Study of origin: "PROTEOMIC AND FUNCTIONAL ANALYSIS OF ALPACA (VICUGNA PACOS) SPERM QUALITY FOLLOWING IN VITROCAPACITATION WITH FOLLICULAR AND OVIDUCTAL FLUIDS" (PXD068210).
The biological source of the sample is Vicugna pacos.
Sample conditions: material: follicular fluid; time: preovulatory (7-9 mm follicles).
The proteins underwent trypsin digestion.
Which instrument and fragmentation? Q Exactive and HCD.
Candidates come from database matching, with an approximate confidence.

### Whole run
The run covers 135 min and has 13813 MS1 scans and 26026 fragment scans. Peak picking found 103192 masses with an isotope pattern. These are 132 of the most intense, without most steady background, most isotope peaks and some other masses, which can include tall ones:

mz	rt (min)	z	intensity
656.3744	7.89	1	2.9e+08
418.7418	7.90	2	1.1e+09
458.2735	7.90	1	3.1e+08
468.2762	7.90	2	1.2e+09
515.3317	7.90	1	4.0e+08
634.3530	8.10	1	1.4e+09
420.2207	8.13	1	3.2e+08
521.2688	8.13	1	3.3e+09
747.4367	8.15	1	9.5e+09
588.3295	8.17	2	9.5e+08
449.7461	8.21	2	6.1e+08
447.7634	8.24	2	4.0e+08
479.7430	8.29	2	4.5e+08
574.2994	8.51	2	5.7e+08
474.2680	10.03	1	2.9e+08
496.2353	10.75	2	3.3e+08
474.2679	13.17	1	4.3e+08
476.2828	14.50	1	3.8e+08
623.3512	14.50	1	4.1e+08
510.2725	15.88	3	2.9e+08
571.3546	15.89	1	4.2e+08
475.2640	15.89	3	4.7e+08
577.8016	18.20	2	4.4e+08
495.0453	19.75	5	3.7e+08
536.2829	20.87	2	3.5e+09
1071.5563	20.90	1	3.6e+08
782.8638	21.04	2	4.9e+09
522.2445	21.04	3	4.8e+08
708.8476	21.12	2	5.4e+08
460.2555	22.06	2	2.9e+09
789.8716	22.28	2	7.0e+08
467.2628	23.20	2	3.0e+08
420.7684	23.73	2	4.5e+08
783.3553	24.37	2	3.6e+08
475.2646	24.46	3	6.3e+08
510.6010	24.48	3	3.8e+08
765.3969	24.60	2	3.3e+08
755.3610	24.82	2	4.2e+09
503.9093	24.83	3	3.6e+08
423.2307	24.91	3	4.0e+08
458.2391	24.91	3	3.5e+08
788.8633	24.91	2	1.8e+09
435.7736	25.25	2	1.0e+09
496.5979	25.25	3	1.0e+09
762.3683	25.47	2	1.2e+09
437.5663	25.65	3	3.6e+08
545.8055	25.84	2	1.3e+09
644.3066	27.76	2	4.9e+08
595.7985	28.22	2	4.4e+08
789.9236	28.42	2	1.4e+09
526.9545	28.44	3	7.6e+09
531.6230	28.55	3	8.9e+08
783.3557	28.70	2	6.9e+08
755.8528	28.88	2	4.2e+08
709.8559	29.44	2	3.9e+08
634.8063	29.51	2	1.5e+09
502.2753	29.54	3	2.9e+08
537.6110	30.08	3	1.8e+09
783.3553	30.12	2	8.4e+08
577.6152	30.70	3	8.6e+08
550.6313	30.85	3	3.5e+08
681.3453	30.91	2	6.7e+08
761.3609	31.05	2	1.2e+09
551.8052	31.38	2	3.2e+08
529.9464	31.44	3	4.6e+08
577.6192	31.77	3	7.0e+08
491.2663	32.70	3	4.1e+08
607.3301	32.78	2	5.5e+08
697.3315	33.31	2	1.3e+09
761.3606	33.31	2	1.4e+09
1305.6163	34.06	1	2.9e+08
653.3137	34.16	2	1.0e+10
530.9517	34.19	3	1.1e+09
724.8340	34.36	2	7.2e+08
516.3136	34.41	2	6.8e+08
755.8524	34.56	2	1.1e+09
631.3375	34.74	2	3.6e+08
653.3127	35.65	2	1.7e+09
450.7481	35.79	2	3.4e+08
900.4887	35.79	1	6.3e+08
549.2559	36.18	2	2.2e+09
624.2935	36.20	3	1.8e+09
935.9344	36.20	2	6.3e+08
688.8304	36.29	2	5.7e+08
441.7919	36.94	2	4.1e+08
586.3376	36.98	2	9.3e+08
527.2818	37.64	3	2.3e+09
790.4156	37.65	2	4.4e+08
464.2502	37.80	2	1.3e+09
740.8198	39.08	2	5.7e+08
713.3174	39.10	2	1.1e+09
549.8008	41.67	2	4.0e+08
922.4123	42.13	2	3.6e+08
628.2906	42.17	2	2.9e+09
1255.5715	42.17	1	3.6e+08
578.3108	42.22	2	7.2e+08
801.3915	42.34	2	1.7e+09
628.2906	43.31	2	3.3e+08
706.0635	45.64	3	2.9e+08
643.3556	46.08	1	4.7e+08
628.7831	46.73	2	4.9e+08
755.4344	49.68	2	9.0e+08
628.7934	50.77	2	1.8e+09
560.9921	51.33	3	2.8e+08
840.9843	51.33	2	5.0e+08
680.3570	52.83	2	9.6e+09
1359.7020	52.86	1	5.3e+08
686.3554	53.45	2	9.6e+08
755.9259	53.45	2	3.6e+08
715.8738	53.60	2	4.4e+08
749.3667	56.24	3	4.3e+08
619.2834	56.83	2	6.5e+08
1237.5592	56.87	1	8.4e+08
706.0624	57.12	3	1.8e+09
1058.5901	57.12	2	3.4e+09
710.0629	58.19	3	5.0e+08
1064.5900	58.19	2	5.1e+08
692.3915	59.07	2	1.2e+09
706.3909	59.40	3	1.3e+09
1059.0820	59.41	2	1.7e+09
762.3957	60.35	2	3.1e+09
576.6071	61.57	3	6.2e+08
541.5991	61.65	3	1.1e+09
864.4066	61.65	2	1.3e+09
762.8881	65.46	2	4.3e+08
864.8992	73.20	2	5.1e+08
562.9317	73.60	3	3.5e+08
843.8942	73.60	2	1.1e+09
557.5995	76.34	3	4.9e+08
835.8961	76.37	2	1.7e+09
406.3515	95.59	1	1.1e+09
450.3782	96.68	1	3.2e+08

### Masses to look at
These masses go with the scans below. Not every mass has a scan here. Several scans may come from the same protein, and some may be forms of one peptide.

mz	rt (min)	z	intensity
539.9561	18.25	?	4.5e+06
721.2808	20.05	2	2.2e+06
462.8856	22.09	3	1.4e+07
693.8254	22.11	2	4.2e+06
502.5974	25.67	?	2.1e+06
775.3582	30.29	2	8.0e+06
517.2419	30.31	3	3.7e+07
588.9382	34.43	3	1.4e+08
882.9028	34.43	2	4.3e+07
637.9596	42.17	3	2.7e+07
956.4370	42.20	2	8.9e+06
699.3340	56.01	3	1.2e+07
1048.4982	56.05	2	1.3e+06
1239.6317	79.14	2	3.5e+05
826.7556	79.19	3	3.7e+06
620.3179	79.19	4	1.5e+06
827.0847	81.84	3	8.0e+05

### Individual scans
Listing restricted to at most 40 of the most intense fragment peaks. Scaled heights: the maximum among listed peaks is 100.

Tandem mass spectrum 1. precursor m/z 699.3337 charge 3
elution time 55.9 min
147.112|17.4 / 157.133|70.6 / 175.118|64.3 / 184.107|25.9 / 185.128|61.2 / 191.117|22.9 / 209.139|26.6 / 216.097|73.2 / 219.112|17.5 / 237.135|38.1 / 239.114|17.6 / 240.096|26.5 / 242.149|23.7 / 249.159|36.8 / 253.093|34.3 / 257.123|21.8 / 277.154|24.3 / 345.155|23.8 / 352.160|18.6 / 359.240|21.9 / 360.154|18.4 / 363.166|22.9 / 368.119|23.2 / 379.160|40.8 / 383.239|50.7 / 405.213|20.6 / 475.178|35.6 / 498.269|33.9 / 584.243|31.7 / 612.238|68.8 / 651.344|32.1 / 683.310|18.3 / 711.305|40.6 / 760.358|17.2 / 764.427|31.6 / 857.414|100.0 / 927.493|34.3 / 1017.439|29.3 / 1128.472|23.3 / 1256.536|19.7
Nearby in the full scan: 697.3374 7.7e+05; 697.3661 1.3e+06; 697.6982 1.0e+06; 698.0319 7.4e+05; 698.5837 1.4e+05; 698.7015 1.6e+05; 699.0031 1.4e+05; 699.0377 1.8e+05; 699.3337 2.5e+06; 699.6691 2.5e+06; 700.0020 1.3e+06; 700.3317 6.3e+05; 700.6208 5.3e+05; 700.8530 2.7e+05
Assignment: IAFSQYLQQC(+57.02)PFDDHVK
Confidence in the match: 90%
Peak labels: y1 147.112 | y3 383.239 | y4 498.269 | y6 760.358 | y7 857.414 | y8 1017.439 | b2 185.128 | y9-NH3 1128.472 | y10-NH3 1256.536 | a2 157.133 | internal-FSQ-H2O 345.155 | internal-DHV 352.160 | internal-PFD 360.154 | internal-FSQ 363.166 | internal-DDH 368.119 | internal-SQY 379.160 | internal-QYL 405.213 | internal-PFDD 475.178 | internal-PFDDH 612.238 | internal-PFDDHV 711.305

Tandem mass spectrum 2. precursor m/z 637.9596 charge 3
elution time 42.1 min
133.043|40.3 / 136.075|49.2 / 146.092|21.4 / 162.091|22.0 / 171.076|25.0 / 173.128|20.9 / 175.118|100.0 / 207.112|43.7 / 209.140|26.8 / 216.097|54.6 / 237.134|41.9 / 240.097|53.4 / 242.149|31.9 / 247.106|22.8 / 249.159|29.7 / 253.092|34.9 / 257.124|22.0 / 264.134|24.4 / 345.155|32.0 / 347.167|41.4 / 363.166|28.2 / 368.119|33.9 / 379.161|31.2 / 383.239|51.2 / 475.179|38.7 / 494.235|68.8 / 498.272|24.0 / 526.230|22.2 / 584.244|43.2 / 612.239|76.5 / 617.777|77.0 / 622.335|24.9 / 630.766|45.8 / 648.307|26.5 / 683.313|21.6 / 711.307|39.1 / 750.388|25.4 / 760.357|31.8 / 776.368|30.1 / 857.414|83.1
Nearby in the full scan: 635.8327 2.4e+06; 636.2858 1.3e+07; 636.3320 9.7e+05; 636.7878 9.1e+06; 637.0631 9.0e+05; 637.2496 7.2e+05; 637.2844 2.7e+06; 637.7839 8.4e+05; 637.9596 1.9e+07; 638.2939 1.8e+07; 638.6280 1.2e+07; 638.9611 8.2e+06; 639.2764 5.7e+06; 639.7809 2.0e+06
Relative to scan 1, this peptide measures about 184.12 Da lighter. Shared peaks include scan 1's y3, y4, y6 and y7.
Assignment: FSQYLQQC(+57.02)PFDDHVK
Confidence in the match: 85%
Peak labels: y3 383.239 | y4 498.272 | y6 760.357 | y7 857.414 | b3 363.166 | b4 526.230 | b3-H2O 345.155 | a2 207.112 | internal-DDH 368.119 | internal-SQY 379.161 | internal-PFDD 475.179 | internal-PFDDH 612.239 | internal-PFDDHV 711.307 | Imm-C(cam) 133.043 | Imm-Y 136.075

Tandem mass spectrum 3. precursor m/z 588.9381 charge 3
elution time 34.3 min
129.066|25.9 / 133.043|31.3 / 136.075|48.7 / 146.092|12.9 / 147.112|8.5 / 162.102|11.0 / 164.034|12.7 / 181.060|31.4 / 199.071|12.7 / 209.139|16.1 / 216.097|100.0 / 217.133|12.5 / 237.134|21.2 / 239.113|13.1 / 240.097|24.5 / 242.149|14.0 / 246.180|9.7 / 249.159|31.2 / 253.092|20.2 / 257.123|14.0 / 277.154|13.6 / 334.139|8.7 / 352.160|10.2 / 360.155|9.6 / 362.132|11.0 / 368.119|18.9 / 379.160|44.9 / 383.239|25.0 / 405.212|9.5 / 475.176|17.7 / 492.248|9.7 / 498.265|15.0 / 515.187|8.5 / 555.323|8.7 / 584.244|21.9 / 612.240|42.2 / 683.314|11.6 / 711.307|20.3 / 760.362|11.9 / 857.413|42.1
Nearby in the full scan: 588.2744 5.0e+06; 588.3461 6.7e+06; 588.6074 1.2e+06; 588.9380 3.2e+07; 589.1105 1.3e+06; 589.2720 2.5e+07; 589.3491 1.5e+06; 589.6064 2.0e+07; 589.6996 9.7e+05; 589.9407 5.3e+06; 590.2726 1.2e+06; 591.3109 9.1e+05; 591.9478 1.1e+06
Relative to scan 2, the neutral mass is about 147.06 Da lighter. The peaks in common include that scan's y3, y4, y6 and y7. Moved by the same mass: scan 2's b3 to 216.097 (b2 here), b4 to 379.160 (b3 here).
Assignment: SQYLQQC(+57.02)PFDDHVK
Confidence in the match: 99%
Peak labels: y1 147.112 | y2 246.180 | y3 383.239 | y4 498.265 | y6 760.362 | y7 857.413 | b2 216.097 | b3 379.160 | b4 492.248 | b2-NH3 199.071 | b3-NH3 362.132 | internal-HV-CO 209.139 | internal-HV 237.134 | internal-LQ 242.149 | internal-YL-CO 249.159 | internal-DH 253.092 | internal-QQ 257.123 | internal-YL 277.154 | internal-DHV 352.160 | internal-PFD 360.155 | internal-DDH 368.119 | internal-QYL 405.212 | internal-FDDH 515.187 | internal-PFDDH 612.240 | internal-PFDDHV 711.307 | Imm-C(cam) 133.043 | Imm-Y 136.075

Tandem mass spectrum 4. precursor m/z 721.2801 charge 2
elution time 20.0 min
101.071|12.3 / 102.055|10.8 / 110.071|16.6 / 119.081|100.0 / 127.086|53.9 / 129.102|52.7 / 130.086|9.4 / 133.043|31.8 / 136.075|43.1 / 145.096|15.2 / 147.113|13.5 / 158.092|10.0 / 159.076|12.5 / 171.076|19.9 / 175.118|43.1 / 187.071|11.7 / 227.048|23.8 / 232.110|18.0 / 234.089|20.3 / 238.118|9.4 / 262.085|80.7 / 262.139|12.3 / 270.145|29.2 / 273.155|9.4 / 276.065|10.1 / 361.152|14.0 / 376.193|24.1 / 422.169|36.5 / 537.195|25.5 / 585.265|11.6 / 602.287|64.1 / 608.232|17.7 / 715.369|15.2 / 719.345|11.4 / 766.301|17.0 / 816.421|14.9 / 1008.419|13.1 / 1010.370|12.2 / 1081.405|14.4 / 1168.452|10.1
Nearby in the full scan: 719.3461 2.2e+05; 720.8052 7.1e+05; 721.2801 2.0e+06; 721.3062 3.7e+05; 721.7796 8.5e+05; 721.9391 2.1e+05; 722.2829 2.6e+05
Assignment: TC(+57.02)VADESAADC(+57.02)DK
Confidence in the match: 99%
Peak labels: y1 147.113 | y2 262.139 | y3 422.169 | y4 537.195 | y5 608.232 | y7 766.301 | y9 1010.370 | y10 1081.405 | b2 262.085 | b3 361.152 | y1-H2O 129.102 | y1-NH3 130.086 | a2 234.089 | Imm-E 102.055 | Imm-C(cam) 133.043

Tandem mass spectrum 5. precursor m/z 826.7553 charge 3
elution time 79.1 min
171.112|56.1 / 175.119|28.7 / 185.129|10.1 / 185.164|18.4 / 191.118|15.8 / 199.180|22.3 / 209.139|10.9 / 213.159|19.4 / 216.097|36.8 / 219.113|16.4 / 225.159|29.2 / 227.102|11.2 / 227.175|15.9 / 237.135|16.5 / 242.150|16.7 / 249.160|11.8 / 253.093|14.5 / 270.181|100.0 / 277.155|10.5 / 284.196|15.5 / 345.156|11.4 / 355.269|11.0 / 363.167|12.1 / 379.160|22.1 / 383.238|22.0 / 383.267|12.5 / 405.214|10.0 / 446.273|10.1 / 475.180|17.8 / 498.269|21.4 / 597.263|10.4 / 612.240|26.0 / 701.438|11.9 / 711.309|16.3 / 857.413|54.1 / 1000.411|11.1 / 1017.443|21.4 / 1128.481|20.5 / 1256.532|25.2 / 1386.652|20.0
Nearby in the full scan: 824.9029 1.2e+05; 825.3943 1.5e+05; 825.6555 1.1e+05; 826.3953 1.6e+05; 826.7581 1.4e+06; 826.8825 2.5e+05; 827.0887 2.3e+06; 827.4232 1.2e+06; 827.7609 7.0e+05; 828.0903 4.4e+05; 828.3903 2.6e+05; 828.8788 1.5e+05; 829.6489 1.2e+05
Compared with scan 1, the neutral mass is about 382.26 Da heavier. Shared peaks include scan 1's y3, y4, y7 and y8.
Assignment: GLVLIAFSQYLQQC(+57.02)PFDDHVK
Confidence in the match: 90%
Peak labels: y3 383.238 | y4 498.269 | y7 857.413 | y8 1017.443 | y11 1386.652 | b2 171.112 | b3 270.181 | b4 383.267 | y8-NH3 1000.411 | y9-NH3 1128.481 | y10-NH3 1256.532 | a4 355.269 | internal-IA 185.129 | internal-LV-CO 185.164 | internal-AF-CO 191.118 | internal-LI-CO 199.180 | internal-HV-CO 209.139 | internal-LV 213.159 | internal-SQ 216.097 | internal-AF 219.113 | internal-LI 227.175 | internal-HV 237.135 | internal-LQ 242.150 | internal-YL-CO 249.160 | internal-DH 253.093 | internal-YL 277.155 | internal-FSQ-H2O 345.156 | internal-FSQ 363.167 | internal-SQY 379.160 | internal-QYL 405.214 | internal-PFDD 475.180 | internal-PFDDH 612.240 | internal-PFDDHV 711.309

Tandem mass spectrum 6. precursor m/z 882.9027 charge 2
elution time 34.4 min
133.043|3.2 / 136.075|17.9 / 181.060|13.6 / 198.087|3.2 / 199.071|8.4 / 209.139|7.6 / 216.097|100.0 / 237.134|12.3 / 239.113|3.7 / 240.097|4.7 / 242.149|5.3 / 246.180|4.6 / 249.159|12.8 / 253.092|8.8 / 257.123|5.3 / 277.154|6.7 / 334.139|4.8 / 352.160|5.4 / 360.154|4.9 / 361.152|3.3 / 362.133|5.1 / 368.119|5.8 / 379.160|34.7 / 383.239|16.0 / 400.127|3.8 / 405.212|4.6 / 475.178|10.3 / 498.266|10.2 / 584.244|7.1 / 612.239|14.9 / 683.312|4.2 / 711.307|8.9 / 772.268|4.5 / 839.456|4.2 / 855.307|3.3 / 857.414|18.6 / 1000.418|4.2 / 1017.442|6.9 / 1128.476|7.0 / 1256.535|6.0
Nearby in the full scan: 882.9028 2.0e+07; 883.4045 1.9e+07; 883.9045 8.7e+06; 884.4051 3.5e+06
The same neutral mass as scan 3, at another charge and at about the same time. Recurring here: that scan's b2, b3, y2, y3, y4 and y7.
Assignment: SQYLQQC(+57.02)PFDDHVK
Confidence in the match: 99%
Peak labels: y2 246.180 | y3 383.239 | y4 498.266 | y7 857.414 | y8 1017.442 | b2 216.097 | b3 379.160 | y8-NH3 1000.418 | y9-NH3 1128.476 | y10-NH3 1256.535 | b2-H2O 198.087 | b2-NH3 199.071 | b3-H2O 361.152 | b3-NH3 362.133 | internal-HV-CO 209.139 | internal-HV 237.134 | internal-LQ 242.149 | internal-YL-CO 249.159 | internal-DH 253.092 | internal-QQ 257.123 | internal-YL 277.154 | internal-DHV 352.160 | internal-PFD 360.154 | internal-DDH 368.119 | internal-QYL 405.212 | internal-PFDD 475.178 | internal-PFDDH 612.239 | internal-PFDDHV 711.307 | Imm-C(cam) 133.043 | Imm-Y 136.075

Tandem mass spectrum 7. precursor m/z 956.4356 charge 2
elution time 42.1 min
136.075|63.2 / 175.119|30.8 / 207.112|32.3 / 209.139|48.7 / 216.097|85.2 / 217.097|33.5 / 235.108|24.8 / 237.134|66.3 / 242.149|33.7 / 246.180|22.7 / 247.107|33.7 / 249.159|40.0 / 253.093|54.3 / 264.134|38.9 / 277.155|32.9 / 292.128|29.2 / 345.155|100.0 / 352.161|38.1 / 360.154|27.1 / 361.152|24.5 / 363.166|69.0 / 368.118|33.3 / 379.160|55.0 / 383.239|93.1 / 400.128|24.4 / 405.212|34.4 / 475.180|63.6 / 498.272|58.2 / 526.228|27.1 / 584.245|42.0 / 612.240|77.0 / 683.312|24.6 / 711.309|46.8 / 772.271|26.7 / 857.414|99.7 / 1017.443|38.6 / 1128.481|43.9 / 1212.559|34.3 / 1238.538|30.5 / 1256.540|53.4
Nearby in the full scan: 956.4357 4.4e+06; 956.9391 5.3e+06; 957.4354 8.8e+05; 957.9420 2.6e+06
Same neutral mass as scan 2, at another charge and at about the same time. Shared peaks include scan 2's b3, b4, y3, y4 and y7.
Assignment: FSQYLQQC(+57.02)PFDDHVK
Confidence in the match: 99%
Peak labels: y2 246.180 | y3 383.239 | y4 498.272 | y7 857.414 | y8 1017.443 | b2 235.108 | b3 363.166 | b4 526.228 | y9-NH3 1128.481 | y10-NH3 1256.540 | b2-H2O 217.097 | b3-H2O 345.155 | a2 207.112 | internal-HV-CO 209.139 | internal-SQ 216.097 | internal-HV 237.134 | internal-LQ 242.149 | internal-YL-CO 249.159 | internal-DH 253.093 | internal-QY-CO 264.134 | internal-YL 277.155 | internal-QY 292.128 | internal-DHV 352.161 | internal-PFD 360.154 | internal-SQY-H2O 361.152 | internal-DDH 368.118 | internal-SQY 379.160 | internal-QYL 405.212 | internal-PFDD 475.180 | internal-PFDDH 612.240 | internal-PFDDHV 711.309 | Imm-Y 136.075

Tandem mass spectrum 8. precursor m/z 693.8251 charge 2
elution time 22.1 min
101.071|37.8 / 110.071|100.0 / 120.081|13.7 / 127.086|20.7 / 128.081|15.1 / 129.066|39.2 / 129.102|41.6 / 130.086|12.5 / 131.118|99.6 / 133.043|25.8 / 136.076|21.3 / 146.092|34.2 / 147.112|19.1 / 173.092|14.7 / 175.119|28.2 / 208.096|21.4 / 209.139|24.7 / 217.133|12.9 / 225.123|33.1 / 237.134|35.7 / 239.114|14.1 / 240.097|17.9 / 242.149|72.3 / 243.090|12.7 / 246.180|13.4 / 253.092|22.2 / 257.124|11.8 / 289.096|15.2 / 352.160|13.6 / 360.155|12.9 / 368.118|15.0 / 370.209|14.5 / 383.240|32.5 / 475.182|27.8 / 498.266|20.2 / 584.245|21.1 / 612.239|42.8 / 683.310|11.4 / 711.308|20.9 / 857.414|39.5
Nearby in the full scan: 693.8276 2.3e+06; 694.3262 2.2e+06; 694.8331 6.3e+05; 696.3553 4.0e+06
Relative to scan 6, the neutral mass is about 378.16 Da lighter. Shared peaks include scan 6's y2, y3, y4 and y7.
Assignment: LQQC(+57.02)PFDDHVK
Confidence in the match: 99%
Peak labels: y1 147.112 | y2 246.180 | y3 383.240 | y4 498.266 | y7 857.414 | b2 242.149 | b3 370.209 | y1-H2O 129.102 | y1-NH3 130.086 | b2-NH3 225.123 | internal-DHV 352.160 | internal-PFD 360.155 | internal-DDH 368.118 | internal-PFDD 475.182 | internal-PFDDH 612.239 | internal-PFDDHV 711.308 | Imm-Q 101.071 | Imm-H 110.071 | Imm-F 120.081 | Imm-C(cam) 133.043

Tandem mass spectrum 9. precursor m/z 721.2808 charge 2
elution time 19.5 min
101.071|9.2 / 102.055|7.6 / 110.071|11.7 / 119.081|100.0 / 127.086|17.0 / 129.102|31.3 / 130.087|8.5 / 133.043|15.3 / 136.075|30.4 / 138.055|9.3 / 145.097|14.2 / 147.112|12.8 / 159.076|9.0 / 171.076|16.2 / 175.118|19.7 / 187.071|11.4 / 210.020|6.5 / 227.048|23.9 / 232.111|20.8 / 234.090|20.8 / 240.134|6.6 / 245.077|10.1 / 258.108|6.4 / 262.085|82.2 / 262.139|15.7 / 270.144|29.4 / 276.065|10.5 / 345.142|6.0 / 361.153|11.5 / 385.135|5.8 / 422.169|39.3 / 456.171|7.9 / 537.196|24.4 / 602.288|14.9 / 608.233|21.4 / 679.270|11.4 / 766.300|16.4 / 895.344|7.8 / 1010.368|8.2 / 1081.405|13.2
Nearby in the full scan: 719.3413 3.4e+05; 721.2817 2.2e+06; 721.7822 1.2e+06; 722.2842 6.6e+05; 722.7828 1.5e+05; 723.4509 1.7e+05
The same precursor as scan 4. Recurring here: scan 4's y1, y2, y3, y4, y5, y7, y9 and y10.
Assignment: TC(+57.02)VADESAADC(+57.02)DK
Confidence in the match: 99%
Peak labels: y1 147.112 | y2 262.139 | y3 422.169 | y4 537.196 | y5 608.233 | y6 679.270 | y7 766.300 | y8 895.344 | y9 1010.368 | y10 1081.405 | b2 262.085 | b3 361.153 | y1-H2O 129.102 | y1-NH3 130.087 | a2 234.090 | internal-AAD 258.108 | internal-SAAD 345.142 | Imm-E 102.055 | Imm-C(cam) 133.043

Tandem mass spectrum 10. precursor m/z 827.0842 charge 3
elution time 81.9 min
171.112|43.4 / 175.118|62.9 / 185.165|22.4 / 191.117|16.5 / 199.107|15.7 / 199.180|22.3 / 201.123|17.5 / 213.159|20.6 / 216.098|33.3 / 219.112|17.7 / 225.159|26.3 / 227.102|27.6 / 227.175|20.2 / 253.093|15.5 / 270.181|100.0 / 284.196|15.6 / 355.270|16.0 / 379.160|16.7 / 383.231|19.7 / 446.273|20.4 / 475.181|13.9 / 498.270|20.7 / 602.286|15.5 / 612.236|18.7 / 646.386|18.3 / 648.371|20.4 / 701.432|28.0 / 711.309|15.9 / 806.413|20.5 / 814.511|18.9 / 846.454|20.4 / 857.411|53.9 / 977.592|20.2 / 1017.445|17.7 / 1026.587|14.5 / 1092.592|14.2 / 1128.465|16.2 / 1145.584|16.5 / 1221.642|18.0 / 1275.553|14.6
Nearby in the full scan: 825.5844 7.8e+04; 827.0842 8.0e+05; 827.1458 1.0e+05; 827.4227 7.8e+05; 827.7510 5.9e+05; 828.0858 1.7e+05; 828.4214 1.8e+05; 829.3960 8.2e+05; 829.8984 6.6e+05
Assignment: GLVLIAFSQYLQQC(+57.02)PFDDHVK at M+1
Confidence in the match: 45%
Close rivals: GLVLIAFSQYLQ(+0.98)QC(+57.02)PFDDHVK, probability 20%; GLVLIAFSQ(+0.98)YLQQC(+57.02)PFDDHVK, probability 15%; GLVLIAFSQYLQQ(+0.98)C(+57.02)PFDDHVK, probability 10%
Peak labels for the leading candidate: y4 498.270 | y7 857.411 | y8 1017.445 | b2 171.112 | b3 270.181 | b10 1092.592 | y9-NH3 1128.465 | internal-SQY 379.160 | internal-PFDD 475.181 | internal-PFDDH 612.236 | internal-PFDDHV 711.309

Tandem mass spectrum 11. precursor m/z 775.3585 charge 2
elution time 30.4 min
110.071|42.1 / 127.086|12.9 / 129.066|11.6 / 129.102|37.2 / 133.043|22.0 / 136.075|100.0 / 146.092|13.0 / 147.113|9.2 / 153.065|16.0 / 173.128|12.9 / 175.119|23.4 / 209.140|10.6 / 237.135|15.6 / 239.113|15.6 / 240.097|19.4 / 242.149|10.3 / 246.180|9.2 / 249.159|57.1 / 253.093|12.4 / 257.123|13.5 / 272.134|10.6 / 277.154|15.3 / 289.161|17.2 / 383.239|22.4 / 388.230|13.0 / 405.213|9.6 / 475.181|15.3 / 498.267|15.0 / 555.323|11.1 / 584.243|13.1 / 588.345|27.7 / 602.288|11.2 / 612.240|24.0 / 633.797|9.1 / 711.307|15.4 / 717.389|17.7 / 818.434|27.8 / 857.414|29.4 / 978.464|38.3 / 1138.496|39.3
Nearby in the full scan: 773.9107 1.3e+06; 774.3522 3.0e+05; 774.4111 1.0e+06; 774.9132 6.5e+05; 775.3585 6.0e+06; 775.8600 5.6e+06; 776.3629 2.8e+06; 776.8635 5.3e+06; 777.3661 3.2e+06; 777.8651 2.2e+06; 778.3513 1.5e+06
Against scan 8, the neutral mass is about 163.07 Da heavier. Recurring here: scan 8's y1, y2, y3, y4 and y7. Shifted by that mass: scan 8's b2 to 405.213 (b3 here).
Assignment: YLQQC(+57.02)PFDDHVK
Confidence in the match: 99%
Peak labels: y1 147.113 | y2 246.180 | y3 383.239 | y4 498.267 | y7 857.414 | b2 277.154 | b3 405.213 | y1-H2O 129.102 | a2 249.159 | internal-PFDD 475.181 | internal-PFDDH 612.240 | internal-PFDDHV 711.307 | Imm-H 110.071 | Imm-C(cam) 133.043 | Imm-Y 136.075

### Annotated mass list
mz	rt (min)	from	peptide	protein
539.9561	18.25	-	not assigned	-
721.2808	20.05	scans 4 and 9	TC(+57.02)VADESAADC(+57.02)DK	ALB
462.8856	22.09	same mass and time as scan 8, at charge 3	LQQC(+57.02)PFDDHVK	ALB
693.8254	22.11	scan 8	LQQC(+57.02)PFDDHVK	ALB
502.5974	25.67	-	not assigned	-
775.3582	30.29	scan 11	YLQQC(+57.02)PFDDHVK	ALB
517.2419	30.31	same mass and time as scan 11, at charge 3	YLQQC(+57.02)PFDDHVK	ALB
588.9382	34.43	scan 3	SQYLQQC(+57.02)PFDDHVK	ALB
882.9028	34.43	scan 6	SQYLQQC(+57.02)PFDDHVK	ALB
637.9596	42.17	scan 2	FSQYLQQC(+57.02)PFDDHVK	ALB
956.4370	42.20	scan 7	FSQYLQQC(+57.02)PFDDHVK	ALB
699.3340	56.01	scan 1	IAFSQYLQQC(+57.02)PFDDHVK	ALB
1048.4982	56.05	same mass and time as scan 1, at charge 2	IAFSQYLQQC(+57.02)PFDDHVK	ALB
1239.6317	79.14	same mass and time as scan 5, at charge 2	GLVLIAFSQYLQQC(+57.02)PFDDHVK	ALB
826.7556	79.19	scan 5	GLVLIAFSQYLQQC(+57.02)PFDDHVK	ALB
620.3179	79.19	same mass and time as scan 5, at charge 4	GLVLIAFSQYLQQC(+57.02)PFDDHVK	ALB
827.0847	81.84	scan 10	GLVLIAFSQYLQQC(+57.02)PFDDHVK at M+1 (modification uncertain)	ALB

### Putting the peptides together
- Scans 1, 2, 3, 4, 5, 6, 7, 8, 9, 10 and 11: 7 peptides of Albumin (ALB, A0A6I9IHM8). These scans cover residues 45-65 and 76-88 of its 607 residues.